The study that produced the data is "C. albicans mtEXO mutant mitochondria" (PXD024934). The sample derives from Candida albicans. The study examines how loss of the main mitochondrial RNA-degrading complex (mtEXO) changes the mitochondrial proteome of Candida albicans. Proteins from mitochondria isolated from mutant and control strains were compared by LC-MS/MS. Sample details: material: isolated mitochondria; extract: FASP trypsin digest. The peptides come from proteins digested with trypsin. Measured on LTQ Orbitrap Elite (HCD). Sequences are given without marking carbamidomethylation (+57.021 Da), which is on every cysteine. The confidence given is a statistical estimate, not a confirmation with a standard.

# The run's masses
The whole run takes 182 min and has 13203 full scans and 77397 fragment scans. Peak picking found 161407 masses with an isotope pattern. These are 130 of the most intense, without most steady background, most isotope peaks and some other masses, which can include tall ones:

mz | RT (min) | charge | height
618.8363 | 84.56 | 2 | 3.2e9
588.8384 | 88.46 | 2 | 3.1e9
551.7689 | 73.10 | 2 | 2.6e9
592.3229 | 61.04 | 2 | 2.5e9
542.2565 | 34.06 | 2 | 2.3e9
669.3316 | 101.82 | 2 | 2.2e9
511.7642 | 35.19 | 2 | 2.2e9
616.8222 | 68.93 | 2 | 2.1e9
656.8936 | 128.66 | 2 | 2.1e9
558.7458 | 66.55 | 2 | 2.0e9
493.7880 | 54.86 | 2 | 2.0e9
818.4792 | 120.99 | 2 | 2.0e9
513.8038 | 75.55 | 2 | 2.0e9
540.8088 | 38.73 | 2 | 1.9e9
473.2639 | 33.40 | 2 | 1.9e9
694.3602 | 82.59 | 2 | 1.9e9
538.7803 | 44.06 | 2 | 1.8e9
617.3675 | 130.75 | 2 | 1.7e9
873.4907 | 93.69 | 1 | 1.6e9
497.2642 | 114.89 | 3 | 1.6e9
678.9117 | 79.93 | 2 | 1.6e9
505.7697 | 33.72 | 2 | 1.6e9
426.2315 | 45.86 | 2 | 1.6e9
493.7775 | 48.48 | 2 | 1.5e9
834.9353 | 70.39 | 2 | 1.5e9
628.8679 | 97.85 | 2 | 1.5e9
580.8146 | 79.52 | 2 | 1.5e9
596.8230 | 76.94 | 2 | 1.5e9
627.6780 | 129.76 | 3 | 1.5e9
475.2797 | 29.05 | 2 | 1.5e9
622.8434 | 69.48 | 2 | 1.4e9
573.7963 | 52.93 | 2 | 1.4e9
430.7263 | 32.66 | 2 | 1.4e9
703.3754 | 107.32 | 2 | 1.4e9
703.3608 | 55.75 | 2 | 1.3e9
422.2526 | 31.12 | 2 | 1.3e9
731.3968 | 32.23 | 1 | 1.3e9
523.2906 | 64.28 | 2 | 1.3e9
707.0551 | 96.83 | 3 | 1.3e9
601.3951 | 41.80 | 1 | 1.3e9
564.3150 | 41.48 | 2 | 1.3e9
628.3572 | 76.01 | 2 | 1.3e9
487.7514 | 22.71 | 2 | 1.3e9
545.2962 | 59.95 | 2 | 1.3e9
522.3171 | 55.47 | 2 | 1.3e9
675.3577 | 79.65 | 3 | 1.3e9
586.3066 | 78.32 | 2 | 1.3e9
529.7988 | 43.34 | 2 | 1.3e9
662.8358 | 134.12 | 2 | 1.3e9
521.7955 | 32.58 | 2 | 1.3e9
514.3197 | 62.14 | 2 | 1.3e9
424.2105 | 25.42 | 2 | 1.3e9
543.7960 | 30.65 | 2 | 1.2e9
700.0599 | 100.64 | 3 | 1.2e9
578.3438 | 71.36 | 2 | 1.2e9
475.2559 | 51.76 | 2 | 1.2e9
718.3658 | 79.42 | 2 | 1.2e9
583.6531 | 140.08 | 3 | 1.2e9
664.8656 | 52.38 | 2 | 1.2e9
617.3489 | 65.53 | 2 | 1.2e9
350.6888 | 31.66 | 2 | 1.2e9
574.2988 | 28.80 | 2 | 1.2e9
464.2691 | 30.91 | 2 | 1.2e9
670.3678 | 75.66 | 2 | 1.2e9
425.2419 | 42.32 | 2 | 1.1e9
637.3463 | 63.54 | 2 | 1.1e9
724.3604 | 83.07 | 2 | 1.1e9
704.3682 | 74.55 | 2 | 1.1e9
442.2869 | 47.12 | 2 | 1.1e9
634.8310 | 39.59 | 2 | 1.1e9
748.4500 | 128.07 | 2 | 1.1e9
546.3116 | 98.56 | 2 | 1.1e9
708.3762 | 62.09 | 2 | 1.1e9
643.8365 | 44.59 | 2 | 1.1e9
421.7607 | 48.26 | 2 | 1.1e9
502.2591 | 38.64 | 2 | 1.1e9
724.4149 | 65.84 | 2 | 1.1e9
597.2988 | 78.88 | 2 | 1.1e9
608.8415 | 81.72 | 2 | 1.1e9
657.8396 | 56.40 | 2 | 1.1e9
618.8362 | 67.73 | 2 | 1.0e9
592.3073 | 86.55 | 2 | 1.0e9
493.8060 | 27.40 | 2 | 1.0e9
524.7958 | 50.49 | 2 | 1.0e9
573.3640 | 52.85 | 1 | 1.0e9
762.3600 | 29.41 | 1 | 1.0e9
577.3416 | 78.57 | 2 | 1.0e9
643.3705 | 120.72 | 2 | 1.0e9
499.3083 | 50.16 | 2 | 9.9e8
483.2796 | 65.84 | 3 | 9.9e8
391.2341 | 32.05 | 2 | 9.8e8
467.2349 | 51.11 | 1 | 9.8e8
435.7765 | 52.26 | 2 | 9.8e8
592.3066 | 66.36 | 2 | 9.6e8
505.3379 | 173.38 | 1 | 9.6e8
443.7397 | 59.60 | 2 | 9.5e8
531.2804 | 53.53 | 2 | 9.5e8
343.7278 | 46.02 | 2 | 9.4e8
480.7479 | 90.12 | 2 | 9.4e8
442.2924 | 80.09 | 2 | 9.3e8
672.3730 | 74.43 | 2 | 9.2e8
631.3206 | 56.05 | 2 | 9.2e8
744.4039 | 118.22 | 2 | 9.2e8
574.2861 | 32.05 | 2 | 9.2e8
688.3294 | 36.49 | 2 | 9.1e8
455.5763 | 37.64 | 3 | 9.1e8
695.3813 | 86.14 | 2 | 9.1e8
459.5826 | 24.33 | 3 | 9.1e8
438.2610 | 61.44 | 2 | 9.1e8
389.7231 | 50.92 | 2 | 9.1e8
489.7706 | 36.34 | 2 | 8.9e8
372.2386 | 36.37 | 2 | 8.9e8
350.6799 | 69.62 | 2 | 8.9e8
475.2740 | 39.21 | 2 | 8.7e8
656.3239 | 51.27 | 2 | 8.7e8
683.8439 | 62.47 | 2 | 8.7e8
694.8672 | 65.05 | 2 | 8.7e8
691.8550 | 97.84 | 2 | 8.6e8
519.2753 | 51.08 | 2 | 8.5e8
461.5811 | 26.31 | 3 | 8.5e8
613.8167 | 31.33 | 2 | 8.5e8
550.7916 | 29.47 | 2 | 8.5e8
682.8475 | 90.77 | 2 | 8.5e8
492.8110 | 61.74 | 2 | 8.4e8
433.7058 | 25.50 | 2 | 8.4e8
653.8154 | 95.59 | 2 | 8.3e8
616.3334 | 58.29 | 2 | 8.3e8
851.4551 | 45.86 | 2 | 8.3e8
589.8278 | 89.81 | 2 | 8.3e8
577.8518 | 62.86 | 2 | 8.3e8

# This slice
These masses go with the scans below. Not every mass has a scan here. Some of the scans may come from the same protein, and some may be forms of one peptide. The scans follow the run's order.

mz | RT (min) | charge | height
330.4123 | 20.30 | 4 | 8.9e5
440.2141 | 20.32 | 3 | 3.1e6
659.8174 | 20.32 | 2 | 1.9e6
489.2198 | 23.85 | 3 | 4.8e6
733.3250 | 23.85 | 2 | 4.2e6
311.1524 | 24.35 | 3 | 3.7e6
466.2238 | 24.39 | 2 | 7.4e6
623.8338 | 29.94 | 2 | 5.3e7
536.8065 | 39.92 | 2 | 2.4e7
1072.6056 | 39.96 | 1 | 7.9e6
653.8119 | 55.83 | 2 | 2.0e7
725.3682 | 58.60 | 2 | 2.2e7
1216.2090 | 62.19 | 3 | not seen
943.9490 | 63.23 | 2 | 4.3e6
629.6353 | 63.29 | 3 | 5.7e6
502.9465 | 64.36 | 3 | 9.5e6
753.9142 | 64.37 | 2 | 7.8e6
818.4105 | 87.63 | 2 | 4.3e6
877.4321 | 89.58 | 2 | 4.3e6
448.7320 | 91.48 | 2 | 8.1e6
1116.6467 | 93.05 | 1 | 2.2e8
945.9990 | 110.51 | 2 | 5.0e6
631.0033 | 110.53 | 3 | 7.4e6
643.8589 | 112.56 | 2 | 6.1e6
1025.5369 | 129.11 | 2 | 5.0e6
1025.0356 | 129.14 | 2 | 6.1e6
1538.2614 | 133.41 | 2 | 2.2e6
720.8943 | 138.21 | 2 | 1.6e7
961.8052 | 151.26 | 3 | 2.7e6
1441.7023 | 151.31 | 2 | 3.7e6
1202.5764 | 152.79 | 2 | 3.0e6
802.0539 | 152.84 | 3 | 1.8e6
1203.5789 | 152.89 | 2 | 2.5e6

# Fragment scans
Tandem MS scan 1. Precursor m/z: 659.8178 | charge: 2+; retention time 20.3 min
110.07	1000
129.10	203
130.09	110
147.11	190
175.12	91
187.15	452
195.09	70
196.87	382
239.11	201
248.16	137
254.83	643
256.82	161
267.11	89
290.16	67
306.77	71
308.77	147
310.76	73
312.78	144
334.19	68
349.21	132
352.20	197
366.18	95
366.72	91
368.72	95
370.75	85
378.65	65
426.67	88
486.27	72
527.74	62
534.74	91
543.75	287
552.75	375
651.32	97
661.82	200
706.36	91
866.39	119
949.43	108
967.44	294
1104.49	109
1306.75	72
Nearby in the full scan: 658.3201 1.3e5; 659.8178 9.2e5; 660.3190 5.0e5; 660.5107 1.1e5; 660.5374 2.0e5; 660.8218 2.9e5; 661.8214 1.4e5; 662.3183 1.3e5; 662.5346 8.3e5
Fragment matches:
110.07: Imm-H
129.10: y1-H2O
130.09: y1-NH3
147.11: y1
187.15: a2
195.09: int GH
239.11: int HT
248.16: y2
334.19: b3-H2O
349.21: y3
352.20: b3
486.27: y4
543.75: y9-H2O(2+)
552.75: y9(2+)
706.36: y6
866.39: y7
949.43: y8-H2O
967.44: y8
1104.49: y9
Candidate: TIHTCYGHTTK
P(correct): 0.99
From: Pom152p (POM152, A0A1D8PG44)

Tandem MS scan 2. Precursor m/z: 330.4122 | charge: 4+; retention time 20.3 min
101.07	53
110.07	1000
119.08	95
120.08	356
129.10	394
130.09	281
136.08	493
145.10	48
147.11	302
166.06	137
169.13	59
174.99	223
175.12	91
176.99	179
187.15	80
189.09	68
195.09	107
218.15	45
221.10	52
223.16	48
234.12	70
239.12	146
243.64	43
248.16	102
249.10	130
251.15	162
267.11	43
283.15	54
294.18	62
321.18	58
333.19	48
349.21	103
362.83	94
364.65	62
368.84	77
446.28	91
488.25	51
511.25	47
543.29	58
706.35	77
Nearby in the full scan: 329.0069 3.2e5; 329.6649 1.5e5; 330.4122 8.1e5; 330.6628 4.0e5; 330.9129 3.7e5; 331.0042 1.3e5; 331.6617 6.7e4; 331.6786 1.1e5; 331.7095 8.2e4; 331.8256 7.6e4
Same neutral mass as scan 1, at another charge and at about the same time. Recurring here: that scan's y1, y2, y3 and y6.
Fragment matches:
110.07: Imm-H
129.10: y1-H2O
130.09: y1-NH3
136.08: Imm-Y
147.11: y1
187.15: a2
195.09: int GH
221.10: int HT-H2O
223.16: int IH-CO
239.12: int HT
243.64: y4(2+)
248.16: y2
251.15: int IH
349.21: y3
368.84: y9(3+)
543.29: y5
706.35: y6
Candidate: TIHTCYGHTTK
P(correct): 0.99
From: Pom152p (POM152, A0A1D8PG44)

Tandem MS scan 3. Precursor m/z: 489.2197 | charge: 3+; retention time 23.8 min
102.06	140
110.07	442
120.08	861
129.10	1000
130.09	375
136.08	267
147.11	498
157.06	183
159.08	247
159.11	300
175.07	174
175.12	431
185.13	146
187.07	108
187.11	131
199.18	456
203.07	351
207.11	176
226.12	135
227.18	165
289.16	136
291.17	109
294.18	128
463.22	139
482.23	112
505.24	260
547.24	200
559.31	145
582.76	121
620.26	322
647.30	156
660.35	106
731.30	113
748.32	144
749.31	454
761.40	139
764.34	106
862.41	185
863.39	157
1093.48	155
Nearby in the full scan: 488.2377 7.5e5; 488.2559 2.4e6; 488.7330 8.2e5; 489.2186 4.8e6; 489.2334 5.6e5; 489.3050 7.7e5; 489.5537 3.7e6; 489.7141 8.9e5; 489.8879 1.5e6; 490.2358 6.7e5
Fragment matches:
110.07: Imm-H
120.08: Imm-F
129.10: y1-H2O
130.09: y1-NH3
147.11: y1
159.11: a2
187.11: b2
294.18: y2
547.24: y9(2+)
559.31: y4
582.76: y10(2+)
660.35: y5
761.40: y6
1093.48: y9
Candidate: VSDAN[Deamidated]GCTTHQFK
P(correct): 0.98
From: Pom152p (POM152, A0A1D8PG44)

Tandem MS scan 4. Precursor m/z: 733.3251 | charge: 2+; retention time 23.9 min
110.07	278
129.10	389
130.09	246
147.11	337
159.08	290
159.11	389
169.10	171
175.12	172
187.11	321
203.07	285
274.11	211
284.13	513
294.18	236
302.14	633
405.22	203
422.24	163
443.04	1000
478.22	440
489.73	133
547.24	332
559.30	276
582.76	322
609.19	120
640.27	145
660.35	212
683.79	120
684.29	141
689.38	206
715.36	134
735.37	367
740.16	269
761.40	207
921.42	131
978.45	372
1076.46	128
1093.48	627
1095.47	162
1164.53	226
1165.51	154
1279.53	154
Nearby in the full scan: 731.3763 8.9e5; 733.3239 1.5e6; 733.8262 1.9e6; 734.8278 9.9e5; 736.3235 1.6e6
The same neutral mass as scan 3, at another charge and at about the same time. Recurring here: that scan's y1, y2, y4, y5, y6, y9, y9(2+) and y10(2+).
Fragment matches:
110.07: Imm-H
129.10: y1-H2O
130.09: y1-NH3
147.11: y1
159.11: a2
169.10: b2-H2O
187.11: b2
203.07: int SD
274.11: int SDA
284.13: b3-H2O
294.18: y2
302.14: b3
405.22: y3-NH3
422.24: y3
489.73: y8(2+)
547.24: y9(2+)
559.30: y4
582.76: y10(2+)
640.27: y11(2+)
660.35: y5
683.79: y12(2+)
684.29: y12(2+) iso1
761.40: y6
921.42: y7
978.45: y8
1076.46: y9-NH3
1093.48: y9
1164.53: y10
1279.53: y11
Candidate: VSDAN[Deamidated]GCTTHQFK
P(correct): 0.99
From: Pom152p (POM152, A0A1D8PG44)

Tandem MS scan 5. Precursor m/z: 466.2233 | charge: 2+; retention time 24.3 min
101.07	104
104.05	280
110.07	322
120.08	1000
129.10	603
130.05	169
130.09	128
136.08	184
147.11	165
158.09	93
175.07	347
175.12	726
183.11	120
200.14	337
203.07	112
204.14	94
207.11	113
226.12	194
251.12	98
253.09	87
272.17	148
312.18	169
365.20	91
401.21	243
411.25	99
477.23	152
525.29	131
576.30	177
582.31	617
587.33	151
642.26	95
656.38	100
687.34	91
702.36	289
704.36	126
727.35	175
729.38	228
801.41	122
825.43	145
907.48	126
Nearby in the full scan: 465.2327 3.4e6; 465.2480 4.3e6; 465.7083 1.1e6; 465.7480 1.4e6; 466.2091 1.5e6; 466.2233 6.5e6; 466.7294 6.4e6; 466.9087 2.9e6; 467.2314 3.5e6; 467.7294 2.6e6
Fragment matches:
110.07: Imm-H
120.08: Imm-F
158.09: y1-NH3
175.07: a2
175.12: y1
203.07: b2
312.18: y2
365.20: y6(2+)
411.25: y3
525.29: y4
582.31: y5
729.38: y6
Candidate: DSFGNVHR
P(correct): 0.99
From: Pom152p (POM152, A0A1D8PG44)

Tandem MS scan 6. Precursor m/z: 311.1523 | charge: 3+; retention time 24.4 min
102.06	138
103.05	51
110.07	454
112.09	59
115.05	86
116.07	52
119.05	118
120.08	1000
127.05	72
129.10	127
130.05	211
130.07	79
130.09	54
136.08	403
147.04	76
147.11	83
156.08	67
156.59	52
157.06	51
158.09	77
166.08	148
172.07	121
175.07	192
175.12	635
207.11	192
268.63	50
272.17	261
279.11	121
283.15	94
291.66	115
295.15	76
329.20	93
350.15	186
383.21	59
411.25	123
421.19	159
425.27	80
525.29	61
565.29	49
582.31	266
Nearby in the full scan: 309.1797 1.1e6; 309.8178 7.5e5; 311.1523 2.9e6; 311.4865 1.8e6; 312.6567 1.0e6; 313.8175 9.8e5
Same neutral mass as scan 5, in a different charge state and at about the same time. Recurring here: that scan's y1, y3, y4 and y5.
Fragment matches:
110.07: Imm-H
112.09: Imm-R-NH3
120.08: Imm-F
156.59: y2(2+)
158.09: y1-NH3
172.07: int GN
175.07: a2
175.12: y1
283.15: y5-NH3(2+)
291.66: y5(2+)
295.15: y2-NH3
411.25: y3
525.29: y4
565.29: y5-NH3
582.31: y5
Candidate: DSFGNVHR
P(correct): 0.99
From: Pom152p (POM152, A0A1D8PG44)

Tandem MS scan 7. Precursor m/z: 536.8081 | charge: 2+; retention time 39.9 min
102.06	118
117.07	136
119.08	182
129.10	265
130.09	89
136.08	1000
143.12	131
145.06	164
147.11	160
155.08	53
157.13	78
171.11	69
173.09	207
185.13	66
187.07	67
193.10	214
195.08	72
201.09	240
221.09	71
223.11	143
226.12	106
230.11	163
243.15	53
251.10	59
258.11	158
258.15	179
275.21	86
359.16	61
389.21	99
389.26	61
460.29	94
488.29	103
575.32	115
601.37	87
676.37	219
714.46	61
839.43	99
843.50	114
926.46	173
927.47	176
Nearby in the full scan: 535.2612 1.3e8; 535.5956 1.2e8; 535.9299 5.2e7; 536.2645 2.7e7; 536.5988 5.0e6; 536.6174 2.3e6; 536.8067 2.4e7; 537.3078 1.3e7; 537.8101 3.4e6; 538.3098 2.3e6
Fragment matches:
102.06: Imm-E
129.10: y1-H2O
130.09: y1-NH3
147.11: y1
230.11: b2
258.15: y2-NH3
359.16: b3
488.29: y5
601.37: y6
714.46: y7
843.50: y8
Candidate: TQELLVGGQK
P(correct): 0.99
From: Pom152p (POM152, A0A1D8PG44)
Likely also present: SGLAEGYSYTDANKK (3+, m/z 535.26): b2 145.06, y2 275.21, y4 460.29, y5 575.32, y6 676.37, y7 839.43, y8 926.46

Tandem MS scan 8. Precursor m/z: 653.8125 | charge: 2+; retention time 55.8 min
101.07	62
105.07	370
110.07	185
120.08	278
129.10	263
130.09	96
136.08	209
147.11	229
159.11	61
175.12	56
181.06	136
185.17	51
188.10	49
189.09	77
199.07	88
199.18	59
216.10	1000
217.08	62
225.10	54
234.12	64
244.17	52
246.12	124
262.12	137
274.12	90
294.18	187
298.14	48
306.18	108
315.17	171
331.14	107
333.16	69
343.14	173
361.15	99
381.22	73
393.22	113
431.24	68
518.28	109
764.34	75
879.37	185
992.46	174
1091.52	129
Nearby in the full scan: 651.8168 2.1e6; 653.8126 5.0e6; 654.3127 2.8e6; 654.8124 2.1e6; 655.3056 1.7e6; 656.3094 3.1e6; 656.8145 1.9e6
Fragment matches:
101.07: Imm-Q
110.07: Imm-H
120.08: Imm-F
129.10: y1-H2O
130.09: y1-NH3
147.11: y1
188.10: a2
199.07: b2-NH3
216.10: b2
225.10: int SH
294.18: y2
298.14: b3-NH3
315.17: b3
431.24: y3
518.28: y4
764.34: y6
879.37: y7
992.46: y8
1091.52: y9
Candidate: SQVIDMDSHFK
P(correct): 0.99
From: Pom152p (POM152, A0A1D8PG44)

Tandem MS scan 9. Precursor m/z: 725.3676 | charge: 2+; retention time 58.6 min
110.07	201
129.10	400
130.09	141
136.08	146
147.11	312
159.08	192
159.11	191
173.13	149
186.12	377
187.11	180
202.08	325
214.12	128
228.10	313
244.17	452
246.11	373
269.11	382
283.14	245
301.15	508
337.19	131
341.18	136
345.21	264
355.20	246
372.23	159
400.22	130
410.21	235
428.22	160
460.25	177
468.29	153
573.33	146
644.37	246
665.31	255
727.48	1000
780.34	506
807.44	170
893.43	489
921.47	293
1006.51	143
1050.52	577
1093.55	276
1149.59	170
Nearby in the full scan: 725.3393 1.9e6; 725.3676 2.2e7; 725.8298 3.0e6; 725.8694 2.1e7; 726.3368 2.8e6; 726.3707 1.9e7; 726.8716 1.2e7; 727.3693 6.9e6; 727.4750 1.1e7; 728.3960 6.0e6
Fragment matches:
129.10: y1-H2O
130.09: y1-NH3
136.08: Imm-Y
147.11: y1
159.11: a2
187.11: b2
244.17: y2
283.14: b3-H2O
301.15: b3
345.21: y3
372.23: a4
400.22: b4
460.25: y4
573.33: y5
644.37: y6
807.44: y7
921.47: y8
1050.52: y9
1149.59: y10
Candidate: VSNVENYAIDTPK
P(correct): 0.99
From: Pom152p (POM152, A0A1D8PG44)

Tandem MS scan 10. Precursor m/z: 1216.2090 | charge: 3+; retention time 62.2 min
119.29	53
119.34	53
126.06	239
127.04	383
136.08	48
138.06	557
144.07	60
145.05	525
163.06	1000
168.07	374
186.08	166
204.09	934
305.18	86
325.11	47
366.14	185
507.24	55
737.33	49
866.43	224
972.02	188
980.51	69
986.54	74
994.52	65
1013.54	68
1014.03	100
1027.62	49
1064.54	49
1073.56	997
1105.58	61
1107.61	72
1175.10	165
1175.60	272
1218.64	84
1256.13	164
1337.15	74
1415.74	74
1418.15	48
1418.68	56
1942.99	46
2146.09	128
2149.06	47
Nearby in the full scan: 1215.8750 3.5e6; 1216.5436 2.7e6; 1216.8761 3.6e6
Fragment matches:
136.08: Imm-Y
138.06: HexNAc fragment oxonium
144.07: HexNAc fragment oxonium
168.07: HexNAc-2H2O oxonium
186.08: HexNAc-H2O oxonium
204.09: HexNAc oxonium
305.18: y3
366.14: HexHexNAc oxonium
507.24: y5
866.43: y8
972.02: Y0(2+)
994.52: y9
1073.56: Y1(2+)
1107.61: y10
1175.10: Y2(2+)
1175.60: Y2(2+) iso1
1256.13: Y3(2+)
1337.15: Y4(2+)
1418.15: Y5(2+)
1942.99: Y0
2146.09: Y1
Candidate: IYSN[Glycan:HexNAc2Hex8]TSGILKPVYSDTGK isolated at M+1
P(correct): 0.90
From: Pom152p (POM152, A0A1D8PG44)

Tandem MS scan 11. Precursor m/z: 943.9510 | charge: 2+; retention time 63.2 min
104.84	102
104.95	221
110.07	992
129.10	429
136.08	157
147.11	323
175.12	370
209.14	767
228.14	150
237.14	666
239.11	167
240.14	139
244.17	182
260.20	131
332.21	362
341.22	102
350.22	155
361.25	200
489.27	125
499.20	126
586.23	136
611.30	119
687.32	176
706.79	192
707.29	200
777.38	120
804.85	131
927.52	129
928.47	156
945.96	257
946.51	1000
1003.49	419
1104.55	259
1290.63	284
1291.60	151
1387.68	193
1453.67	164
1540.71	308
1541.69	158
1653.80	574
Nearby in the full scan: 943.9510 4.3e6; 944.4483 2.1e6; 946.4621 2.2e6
Fragment matches:
110.07: Imm-H
129.10: y1-H2O
147.11: y1
260.20: y2
361.25: y3
499.20: b4
586.23: b5
706.79: b12(2+)
707.29: b12(2+) iso1
804.85: b14-H2O(2+)
Candidate: METHSMNIDTHDITIK isolated at M+1
P(correct): 0.90
From: Pom152p (POM152, A0A1D8PG44)

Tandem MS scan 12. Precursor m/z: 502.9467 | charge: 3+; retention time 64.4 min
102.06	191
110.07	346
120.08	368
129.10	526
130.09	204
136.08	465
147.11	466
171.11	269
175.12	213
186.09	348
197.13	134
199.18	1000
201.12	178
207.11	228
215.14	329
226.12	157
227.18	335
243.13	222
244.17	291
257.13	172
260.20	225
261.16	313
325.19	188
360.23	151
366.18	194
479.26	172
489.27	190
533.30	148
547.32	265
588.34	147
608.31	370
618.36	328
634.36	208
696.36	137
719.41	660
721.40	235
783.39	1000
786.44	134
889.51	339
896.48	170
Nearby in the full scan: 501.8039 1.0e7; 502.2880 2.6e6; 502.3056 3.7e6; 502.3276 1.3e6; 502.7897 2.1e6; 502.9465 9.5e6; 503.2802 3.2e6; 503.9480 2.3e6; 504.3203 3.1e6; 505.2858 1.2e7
Fragment matches:
102.06: Imm-E
110.07: Imm-H
129.10: y1-H2O
130.09: y1-NH3
147.11: y1
215.14: a2
243.13: b2
261.16: y2
360.23: y3
366.18: int EVH
479.26: b4
489.27: y4
588.34: y5
608.31: b5
721.40: b6
786.44: y7
Candidate: LEVHEIPTVEVNK
P(correct): 0.99
From: Pom152p (POM152, A0A1D8PG44)
Likely also present: IGITASALTR (2+, m/z 501.80): b2 171.11, y1 175.12, y5 547.32, y6 618.36, y7 719.41, y9 889.51

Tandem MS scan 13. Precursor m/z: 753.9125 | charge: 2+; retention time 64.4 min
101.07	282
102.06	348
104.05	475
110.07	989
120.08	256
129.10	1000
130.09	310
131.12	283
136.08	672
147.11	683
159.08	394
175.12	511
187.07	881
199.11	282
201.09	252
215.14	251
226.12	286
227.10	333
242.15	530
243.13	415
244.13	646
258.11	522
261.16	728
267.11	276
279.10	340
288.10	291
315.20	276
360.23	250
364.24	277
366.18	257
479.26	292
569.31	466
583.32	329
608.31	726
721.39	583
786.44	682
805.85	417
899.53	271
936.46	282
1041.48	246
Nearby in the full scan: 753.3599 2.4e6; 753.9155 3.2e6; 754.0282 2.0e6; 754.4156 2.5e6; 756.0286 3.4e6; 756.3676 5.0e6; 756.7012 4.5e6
Same neutral mass as scan 12, in a different charge state and at about the same time. Recurring here: that scan's b2, b4, b5, b6, y1, y2, y3 and y7.
Fragment matches:
102.06: Imm-E
110.07: Imm-H
129.10: y1-H2O
130.09: y1-NH3
147.11: y1
199.11: int PT
215.14: a2
243.13: b2
244.13: y2-NH3
261.16: y2
267.11: int HE
360.23: y3
366.18: int EVH
479.26: b4
583.32: y10(2+)
608.31: b5
721.39: b6
786.44: y7
899.53: y8
Candidate: LEVHEIPTVEVNK
P(correct): 0.99
From: Pom152p (POM152, A0A1D8PG44)

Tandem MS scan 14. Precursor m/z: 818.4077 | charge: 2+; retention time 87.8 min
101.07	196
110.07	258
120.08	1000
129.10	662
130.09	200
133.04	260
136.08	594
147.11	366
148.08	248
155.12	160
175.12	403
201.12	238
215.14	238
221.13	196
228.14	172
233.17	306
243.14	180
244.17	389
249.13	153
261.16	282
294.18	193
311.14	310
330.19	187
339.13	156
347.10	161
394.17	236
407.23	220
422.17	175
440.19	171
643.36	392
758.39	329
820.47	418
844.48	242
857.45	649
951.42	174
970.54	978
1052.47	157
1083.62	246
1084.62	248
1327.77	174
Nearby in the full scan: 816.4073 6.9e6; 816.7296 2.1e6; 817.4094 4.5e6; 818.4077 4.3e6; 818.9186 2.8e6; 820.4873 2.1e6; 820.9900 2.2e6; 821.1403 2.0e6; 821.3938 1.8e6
Fragment matches:
120.08: Imm-F
133.04: Imm-C(cam)
175.12: y1
347.10: int CDA
643.36: y6
758.39: y7
857.45: y8
970.54: y9
1083.62: y10
1084.62: y10 iso1
Candidate: FGCDAIIVDANSPVR isolated at M+2
P(correct): 0.90
From: Pom152p (POM152, A0A1D8PG44)

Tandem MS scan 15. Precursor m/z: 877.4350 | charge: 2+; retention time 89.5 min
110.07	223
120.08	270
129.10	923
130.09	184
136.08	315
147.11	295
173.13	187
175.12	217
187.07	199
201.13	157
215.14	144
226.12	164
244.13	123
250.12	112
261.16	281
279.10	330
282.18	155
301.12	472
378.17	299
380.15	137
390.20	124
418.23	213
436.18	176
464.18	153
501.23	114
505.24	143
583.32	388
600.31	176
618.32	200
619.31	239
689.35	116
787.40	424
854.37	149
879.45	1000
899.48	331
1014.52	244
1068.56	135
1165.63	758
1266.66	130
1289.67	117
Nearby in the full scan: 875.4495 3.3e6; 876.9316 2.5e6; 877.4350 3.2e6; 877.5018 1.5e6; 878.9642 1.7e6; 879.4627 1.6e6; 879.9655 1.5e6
Fragment matches:
120.08: Imm-F
129.10: y1-H2O
130.09: y1-NH3
136.08: Imm-Y
147.11: y1
187.07: b2
244.13: y2-NH3
261.16: y2
282.18: int PIA
301.12: b3
390.20: y3
436.18: a4
464.18: b4
505.24: y4
600.31: y5-H2O
618.32: y5
689.35: y6
854.37: b7
899.48: y8
1014.52: y9
1289.67: y11
Candidate: DANYFKDPIALDENK isolated at M+1
P(correct): 0.99
From: Pom152p (POM152, A0A1D8PG44)

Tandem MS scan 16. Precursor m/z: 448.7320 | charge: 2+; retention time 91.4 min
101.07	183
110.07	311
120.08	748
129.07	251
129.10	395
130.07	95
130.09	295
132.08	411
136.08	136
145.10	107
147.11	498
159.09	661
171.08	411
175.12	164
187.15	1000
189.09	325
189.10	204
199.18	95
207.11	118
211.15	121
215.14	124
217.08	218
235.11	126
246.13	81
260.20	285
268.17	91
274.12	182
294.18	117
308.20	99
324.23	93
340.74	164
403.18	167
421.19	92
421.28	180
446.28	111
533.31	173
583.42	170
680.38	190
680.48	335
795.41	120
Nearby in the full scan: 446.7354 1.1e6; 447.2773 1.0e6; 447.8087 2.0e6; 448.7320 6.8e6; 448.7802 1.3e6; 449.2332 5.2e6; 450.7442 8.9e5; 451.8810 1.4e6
Fragment matches:
120.08: Imm-F
129.10: y1-H2O
130.09: y1-NH3
147.11: y1
159.09: Imm-W
189.09: a2
217.08: b2
260.20: y2
403.18: int FSW-H2O
421.19: int FSW
446.28: y3
533.31: y4
680.38: y5
795.41: y6
Candidate: TDFSWLK
P(correct): 0.99
From: Pom152p (POM152, A0A1D8PG44)

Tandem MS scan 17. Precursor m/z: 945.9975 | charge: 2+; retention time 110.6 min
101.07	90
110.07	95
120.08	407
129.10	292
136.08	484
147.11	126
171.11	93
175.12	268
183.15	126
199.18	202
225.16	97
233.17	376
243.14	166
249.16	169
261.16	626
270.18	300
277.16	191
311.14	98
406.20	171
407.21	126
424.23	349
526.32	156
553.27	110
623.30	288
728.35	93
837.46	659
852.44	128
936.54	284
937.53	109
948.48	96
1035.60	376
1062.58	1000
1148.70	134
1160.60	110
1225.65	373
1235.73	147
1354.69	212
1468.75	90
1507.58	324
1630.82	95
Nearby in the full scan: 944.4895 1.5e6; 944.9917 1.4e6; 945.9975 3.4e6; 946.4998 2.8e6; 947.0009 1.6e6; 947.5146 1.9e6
Fragment matches:
120.08: Imm-F
136.08: Imm-Y
175.12: y1
233.17: a2
243.14: int LE
249.16: int YL-CO
261.16: b2
277.16: int YL
311.14: int FY
406.20: int YLE
424.23: b3
553.27: int FYLE
623.30: y5
852.44: y7
1062.58: y9
1225.65: y10
1354.69: y11
Candidate: IFYLEYPITKPGMYR
P(correct): 0.99
From: Pom152p (POM152, A0A1D8PG44)

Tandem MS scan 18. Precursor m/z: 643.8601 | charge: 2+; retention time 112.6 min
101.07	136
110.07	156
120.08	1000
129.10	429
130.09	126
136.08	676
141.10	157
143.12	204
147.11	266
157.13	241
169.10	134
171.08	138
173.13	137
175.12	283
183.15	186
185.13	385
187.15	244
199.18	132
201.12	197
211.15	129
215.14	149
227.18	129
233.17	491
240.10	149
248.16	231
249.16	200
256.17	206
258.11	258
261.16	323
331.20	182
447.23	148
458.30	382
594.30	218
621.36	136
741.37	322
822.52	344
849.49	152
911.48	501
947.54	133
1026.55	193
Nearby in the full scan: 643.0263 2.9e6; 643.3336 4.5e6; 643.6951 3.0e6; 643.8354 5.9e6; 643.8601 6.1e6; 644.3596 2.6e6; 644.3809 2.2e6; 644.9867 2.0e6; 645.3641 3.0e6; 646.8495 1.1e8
Compared with scan 17, the neutral mass is about 604.27 Da lighter. The peaks in common include scan 17's b2. Moved by the same mass: scan 17's y7 to 248.16 (y2 here), y9 to 458.30 (y4 here), y10 to 621.36 (y5 here).
Fragment matches:
120.08: Imm-F
129.10: y1-H2O
130.09: y1-NH3
136.08: Imm-Y
147.11: y1
233.17: a2
248.16: y2
261.16: b2
458.30: y4
621.36: y5
1026.55: y8
Candidate: IFYLEYPITK
P(correct): 0.99
From: Pom152p (POM152, A0A1D8PG44)

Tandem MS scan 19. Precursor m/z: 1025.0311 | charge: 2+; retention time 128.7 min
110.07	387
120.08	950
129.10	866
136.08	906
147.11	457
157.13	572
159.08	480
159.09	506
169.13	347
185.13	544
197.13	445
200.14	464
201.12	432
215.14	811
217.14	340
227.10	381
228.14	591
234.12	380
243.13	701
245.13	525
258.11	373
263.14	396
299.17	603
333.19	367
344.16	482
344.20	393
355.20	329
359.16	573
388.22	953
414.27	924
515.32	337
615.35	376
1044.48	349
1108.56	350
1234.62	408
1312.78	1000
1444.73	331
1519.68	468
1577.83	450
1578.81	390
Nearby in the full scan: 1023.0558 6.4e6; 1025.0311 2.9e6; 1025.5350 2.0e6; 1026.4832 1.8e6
Fragment matches:
120.08: Imm-F
129.10: y1-H2O
136.08: Imm-Y
147.11: y1
197.13: b2-H2O
215.14: b2
258.11: int GEA
344.20: int PFV
355.20: int LPSG
359.16: int TGEA
388.22: y4
615.35: y6
1234.62: y11
1577.83: y14
Candidate: LTGEAPFVVDYEINLPSGK
P(correct): 0.90
From: Pom152p (POM152, A0A1D8PG44)

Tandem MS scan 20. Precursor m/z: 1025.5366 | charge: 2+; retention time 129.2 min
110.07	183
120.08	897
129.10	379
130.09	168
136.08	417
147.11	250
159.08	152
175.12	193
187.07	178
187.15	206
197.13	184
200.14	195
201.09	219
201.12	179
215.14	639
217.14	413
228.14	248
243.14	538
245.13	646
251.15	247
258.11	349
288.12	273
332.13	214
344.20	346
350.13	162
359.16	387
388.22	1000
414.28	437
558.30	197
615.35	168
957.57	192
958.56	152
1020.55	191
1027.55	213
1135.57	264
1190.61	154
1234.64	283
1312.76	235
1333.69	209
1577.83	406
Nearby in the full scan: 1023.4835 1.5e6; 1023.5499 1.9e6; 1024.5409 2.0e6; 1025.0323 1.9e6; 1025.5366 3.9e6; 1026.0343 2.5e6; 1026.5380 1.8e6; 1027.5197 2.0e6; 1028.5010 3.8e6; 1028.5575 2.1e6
Fragment matches:
120.08: Imm-F
129.10: y1-H2O
130.09: y1-NH3
136.08: Imm-Y
147.11: y1
159.08: int TG
187.07: int GE
187.15: a2
197.13: b2-H2O
200.14: int IN-CO
201.09: int EA
215.14: b2
217.14: int PF-CO
228.14: int IN
243.14: int EI
245.13: int PF
258.11: int GEA
288.12: int TGE
344.20: int PFV
359.16: int TGEA
388.22: y4
558.30: int PFVVD
615.35: y6
1020.55: y9
1135.57: y10
1234.64: y11
1577.83: y14
Candidate: LTGEAPFVVDYEINLPSGK isolated at M+1
P(correct): 0.99
From: Pom152p (POM152, A0A1D8PG44)

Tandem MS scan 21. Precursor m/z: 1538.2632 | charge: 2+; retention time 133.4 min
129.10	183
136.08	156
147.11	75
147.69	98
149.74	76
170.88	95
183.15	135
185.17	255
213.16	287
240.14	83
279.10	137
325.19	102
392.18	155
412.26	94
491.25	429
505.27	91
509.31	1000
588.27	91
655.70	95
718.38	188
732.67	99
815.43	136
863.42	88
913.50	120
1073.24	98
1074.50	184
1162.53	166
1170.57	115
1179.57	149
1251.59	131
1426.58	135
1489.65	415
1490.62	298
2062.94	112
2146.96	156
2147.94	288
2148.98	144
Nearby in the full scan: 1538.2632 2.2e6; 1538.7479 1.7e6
Fragment matches:
129.10: y1-H2O
136.08: Imm-Y
147.11: y1
185.17: a2
213.16: b2
325.19: int INP
392.18: int IYD
491.25: b4
505.27: int IYDI
718.38: b6
815.43: b7
1162.53: y9
1489.65: y12
Candidate: VIYDINPLPTAQFLPDDHFTQVCENK isolated at M+1
P(correct): 0.60
Other possibilities: VIYDINPLPTAQ[Deamidated]FLPDDHFTQVCENK (prob. 0.25)
A deamidated peptide is hard to tell from a heavier isotope of the unmodified one.
From: Pom152p (POM152, A0A1D8PG44)

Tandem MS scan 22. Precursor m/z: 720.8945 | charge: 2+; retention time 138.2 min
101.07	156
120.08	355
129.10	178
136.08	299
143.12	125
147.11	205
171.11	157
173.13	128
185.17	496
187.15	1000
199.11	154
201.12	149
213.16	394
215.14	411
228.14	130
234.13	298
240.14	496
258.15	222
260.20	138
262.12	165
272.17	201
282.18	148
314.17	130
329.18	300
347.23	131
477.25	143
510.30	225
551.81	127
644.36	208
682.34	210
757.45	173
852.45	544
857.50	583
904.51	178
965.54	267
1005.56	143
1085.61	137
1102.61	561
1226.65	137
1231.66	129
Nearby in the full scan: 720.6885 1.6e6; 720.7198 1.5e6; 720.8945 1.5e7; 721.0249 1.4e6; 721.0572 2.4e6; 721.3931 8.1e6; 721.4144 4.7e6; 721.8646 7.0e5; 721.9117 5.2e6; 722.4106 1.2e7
Fragment matches:
120.08: Imm-F
129.10: y1-H2O
136.08: Imm-Y
143.12: int LG-CO
147.11: y1
171.11: int LG
173.13: int SL-CO
187.15: a2
201.12: int SL
215.14: b2
228.14: int LN
234.13: int NF-CO
260.20: y2
262.12: int NF
329.18: b3
347.23: y3
510.30: y4
682.34: y6
852.45: y8
965.54: y9
1226.65: y11
Candidate: TLNFLGLGDYSLK
P(correct): 0.99
From: Pom152p (POM152, A0A1D8PG44)
Likely also present: GTVVDIPALVQAMK (2+, m/z 721.41): b3 258.15, y4 477.25, y8 857.50, y10 1085.61

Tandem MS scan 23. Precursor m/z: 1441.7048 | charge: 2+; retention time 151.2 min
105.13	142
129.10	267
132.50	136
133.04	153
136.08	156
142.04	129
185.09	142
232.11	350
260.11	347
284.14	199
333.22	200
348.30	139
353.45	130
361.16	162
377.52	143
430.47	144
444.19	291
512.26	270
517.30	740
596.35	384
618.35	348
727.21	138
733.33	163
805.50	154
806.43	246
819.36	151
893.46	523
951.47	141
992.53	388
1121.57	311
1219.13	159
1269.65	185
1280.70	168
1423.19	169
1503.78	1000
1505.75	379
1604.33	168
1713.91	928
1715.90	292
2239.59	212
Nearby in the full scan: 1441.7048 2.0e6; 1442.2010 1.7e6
Fragment matches:
129.10: y1-H2O
133.04: a1
185.09: int PS
232.11: a2
260.11: b2
284.14: int PW
333.22: y3
361.16: b3
444.19: b4-H2O
512.26: int PWVE
517.30: y5
618.35: y6
806.43: y8
819.36: b7
893.46: y9
992.53: y10
1121.57: y11
1503.78: y14
1713.91: y16
Candidate: CVTTLEDDSFPLPWVEVSSTTPSSVK isolated at M+1
P(correct): 0.90
From: Pom152p (POM152, A0A1D8PG44)

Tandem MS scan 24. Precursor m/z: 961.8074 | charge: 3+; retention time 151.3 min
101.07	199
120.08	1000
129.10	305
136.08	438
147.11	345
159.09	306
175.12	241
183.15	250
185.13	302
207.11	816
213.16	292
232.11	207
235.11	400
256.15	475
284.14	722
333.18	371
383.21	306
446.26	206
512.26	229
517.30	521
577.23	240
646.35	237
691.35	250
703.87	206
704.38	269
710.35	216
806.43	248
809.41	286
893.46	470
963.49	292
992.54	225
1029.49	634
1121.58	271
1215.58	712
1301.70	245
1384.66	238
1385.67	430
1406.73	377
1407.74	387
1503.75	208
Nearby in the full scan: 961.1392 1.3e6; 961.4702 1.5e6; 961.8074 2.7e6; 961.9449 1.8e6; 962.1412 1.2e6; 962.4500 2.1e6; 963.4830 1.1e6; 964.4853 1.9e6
Fragment matches:
120.08: Imm-F
129.10: y1-H2O
147.11: y1
159.09: Imm-W
232.11: a2
517.30: y5
703.87: y13(2+)
704.38: y13(2+) iso1
806.43: y8
893.46: y9
992.54: y10
1121.58: y11
1406.73: y13
1407.74: y13 iso1
Candidate: CVTTLEDDSFPLPWVEVSSTTPSSVK isolated at M+2
P(correct): 0.90
From: Pom152p (POM152, A0A1D8PG44)

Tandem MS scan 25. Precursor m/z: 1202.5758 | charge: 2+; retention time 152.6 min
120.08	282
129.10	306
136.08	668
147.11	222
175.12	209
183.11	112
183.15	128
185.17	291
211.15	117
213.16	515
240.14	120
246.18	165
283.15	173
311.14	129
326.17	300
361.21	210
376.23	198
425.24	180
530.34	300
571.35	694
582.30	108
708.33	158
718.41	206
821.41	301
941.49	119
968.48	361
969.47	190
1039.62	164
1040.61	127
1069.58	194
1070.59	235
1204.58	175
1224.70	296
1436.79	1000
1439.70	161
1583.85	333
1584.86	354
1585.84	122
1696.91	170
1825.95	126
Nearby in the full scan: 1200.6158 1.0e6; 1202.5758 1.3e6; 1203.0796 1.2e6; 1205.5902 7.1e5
Fragment matches:
120.08: Imm-F
129.10: y1-H2O
136.08: Imm-Y
147.11: y1
185.17: a2
213.16: b2
246.18: y2
326.17: int PID
361.21: y3
376.23: b3
425.24: int PIDV
571.35: y5
718.41: y6
Candidate: VLYFSNLENFNDDDFPIDVK
P(correct): 0.90
From: Pom152p (POM152, A0A1D8PG44)
Likely also present: KASYEELFPDANPLALDLLER (2+, m/z 1202.64): y1 175.12, y4 530.34, b6 708.33, b7 821.41, b8 968.48, y9 1039.62, y11 1224.70, y13 1436.79, y14 1583.85

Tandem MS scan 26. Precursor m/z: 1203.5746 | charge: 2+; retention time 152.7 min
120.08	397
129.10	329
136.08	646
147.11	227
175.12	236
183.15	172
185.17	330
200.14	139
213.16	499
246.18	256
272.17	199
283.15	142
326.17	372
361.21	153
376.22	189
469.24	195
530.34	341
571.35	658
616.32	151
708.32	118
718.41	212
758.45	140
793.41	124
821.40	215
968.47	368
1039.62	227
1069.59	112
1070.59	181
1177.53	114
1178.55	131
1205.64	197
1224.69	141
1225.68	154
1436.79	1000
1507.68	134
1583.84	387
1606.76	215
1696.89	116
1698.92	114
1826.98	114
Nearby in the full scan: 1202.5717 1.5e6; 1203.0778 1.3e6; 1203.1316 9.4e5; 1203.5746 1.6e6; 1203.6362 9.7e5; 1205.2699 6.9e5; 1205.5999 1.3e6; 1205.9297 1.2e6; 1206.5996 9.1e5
Fragment matches:
120.08: Imm-F
129.10: y1-H2O
136.08: Imm-Y
147.11: y1
185.17: a2
213.16: b2
246.18: y2
326.17: int PID
361.21: y3
376.22: b3
571.35: y5
708.32: b6-NH3
718.41: y6
821.40: b7-NH3
1177.53: y10
Candidate: VLYFSN[Deamidated]LENFNDDDFPIDVK isolated at M+1
P(correct): 0.75
Other possibilities: VLYFSNLENFNDDDFPIDVK isolated at M+2 (prob. 0.05); VLYFSNLEN[Deamidated]FNDDDFPIDVK isolated at M+1 (prob. 0.05)
A deamidated peptide is hard to tell from a heavier isotope of the unmodified one.
From: Pom152p (POM152, A0A1D8PG44)

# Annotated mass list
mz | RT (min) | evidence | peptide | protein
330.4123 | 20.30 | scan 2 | TIHTCYGHTTK | POM152
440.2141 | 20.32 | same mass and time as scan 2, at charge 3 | TIHTCYGHTTK | POM152
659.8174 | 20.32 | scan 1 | TIHTCYGHTTK | POM152
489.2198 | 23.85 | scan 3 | VSDAN[Deamidated]GCTTHQFK | POM152
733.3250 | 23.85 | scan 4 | VSDAN[Deamidated]GCTTHQFK | POM152
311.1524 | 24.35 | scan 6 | DSFGNVHR | POM152
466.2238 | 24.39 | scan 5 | DSFGNVHR | POM152
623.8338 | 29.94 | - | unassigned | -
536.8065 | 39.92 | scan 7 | TQELLVGGQK | POM152
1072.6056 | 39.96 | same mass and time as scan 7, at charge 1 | TQELLVGGQK | POM152
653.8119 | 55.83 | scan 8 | SQVIDMDSHFK | POM152
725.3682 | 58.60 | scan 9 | VSNVENYAIDTPK | POM152
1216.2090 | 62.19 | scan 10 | IYSN[Glycan:HexNAc2Hex8]TSGILKPVYSDTGK isolated at M+1 | POM152
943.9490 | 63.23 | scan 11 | METHSMNIDTHDITIK isolated at M+1 | POM152
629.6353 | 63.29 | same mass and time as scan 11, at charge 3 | METHSMNIDTHDITIK isolated at M+1 | POM152
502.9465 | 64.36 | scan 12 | LEVHEIPTVEVNK | POM152
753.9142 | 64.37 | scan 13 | LEVHEIPTVEVNK | POM152
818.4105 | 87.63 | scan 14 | FGCDAIIVDANSPVR isolated at M+2 | POM152
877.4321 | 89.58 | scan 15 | DANYFKDPIALDENK isolated at M+1 | POM152
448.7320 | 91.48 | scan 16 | TDFSWLK | POM152
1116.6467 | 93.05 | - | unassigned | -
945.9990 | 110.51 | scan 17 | IFYLEYPITKPGMYR | POM152
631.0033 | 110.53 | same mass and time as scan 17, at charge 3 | IFYLEYPITKPGMYR | POM152
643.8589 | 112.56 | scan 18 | IFYLEYPITK | POM152
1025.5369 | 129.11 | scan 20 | LTGEAPFVVDYEINLPSGK isolated at M+1 | POM152
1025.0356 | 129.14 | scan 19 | LTGEAPFVVDYEINLPSGK | POM152
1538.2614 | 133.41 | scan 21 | VIYDINPLPTAQFLPDDHFTQVCENK isolated at M+1 (uncertain) | POM152
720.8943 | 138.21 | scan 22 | TLNFLGLGDYSLK | POM152
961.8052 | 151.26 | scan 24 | CVTTLEDDSFPLPWVEVSSTTPSSVK isolated at M+2 | POM152
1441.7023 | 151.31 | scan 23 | CVTTLEDDSFPLPWVEVSSTTPSSVK isolated at M+1 | POM152
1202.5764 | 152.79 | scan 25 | VLYFSNLENFNDDDFPIDVK | POM152
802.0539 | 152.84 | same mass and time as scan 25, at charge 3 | VLYFSNLENFNDDDFPIDVK | POM152
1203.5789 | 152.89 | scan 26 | VLYFSN[Deamidated]LENFNDDDFPIDVK isolated at M+1 (uncertain) | POM152

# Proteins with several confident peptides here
- Scans 1, 2, 3, 4, 5, 6, 7, 8, 9, 10, 11, 12, 13, 14, 15, 16, 17, 18, 19, 20, 21, 22, 23, 24, 25 and 26: 19 peptides of Pom152p (POM152, A0A1D8PG44). These scans cover residues 153-163, 256-270, 313-338, 366-372, 409-416, 446-475, 573-590, 623-637, 658-668, 700-712, 730-744, 886-920, 956-981, 1032-1044, 1048-1060 and 1159-1171 of its 1261 residues.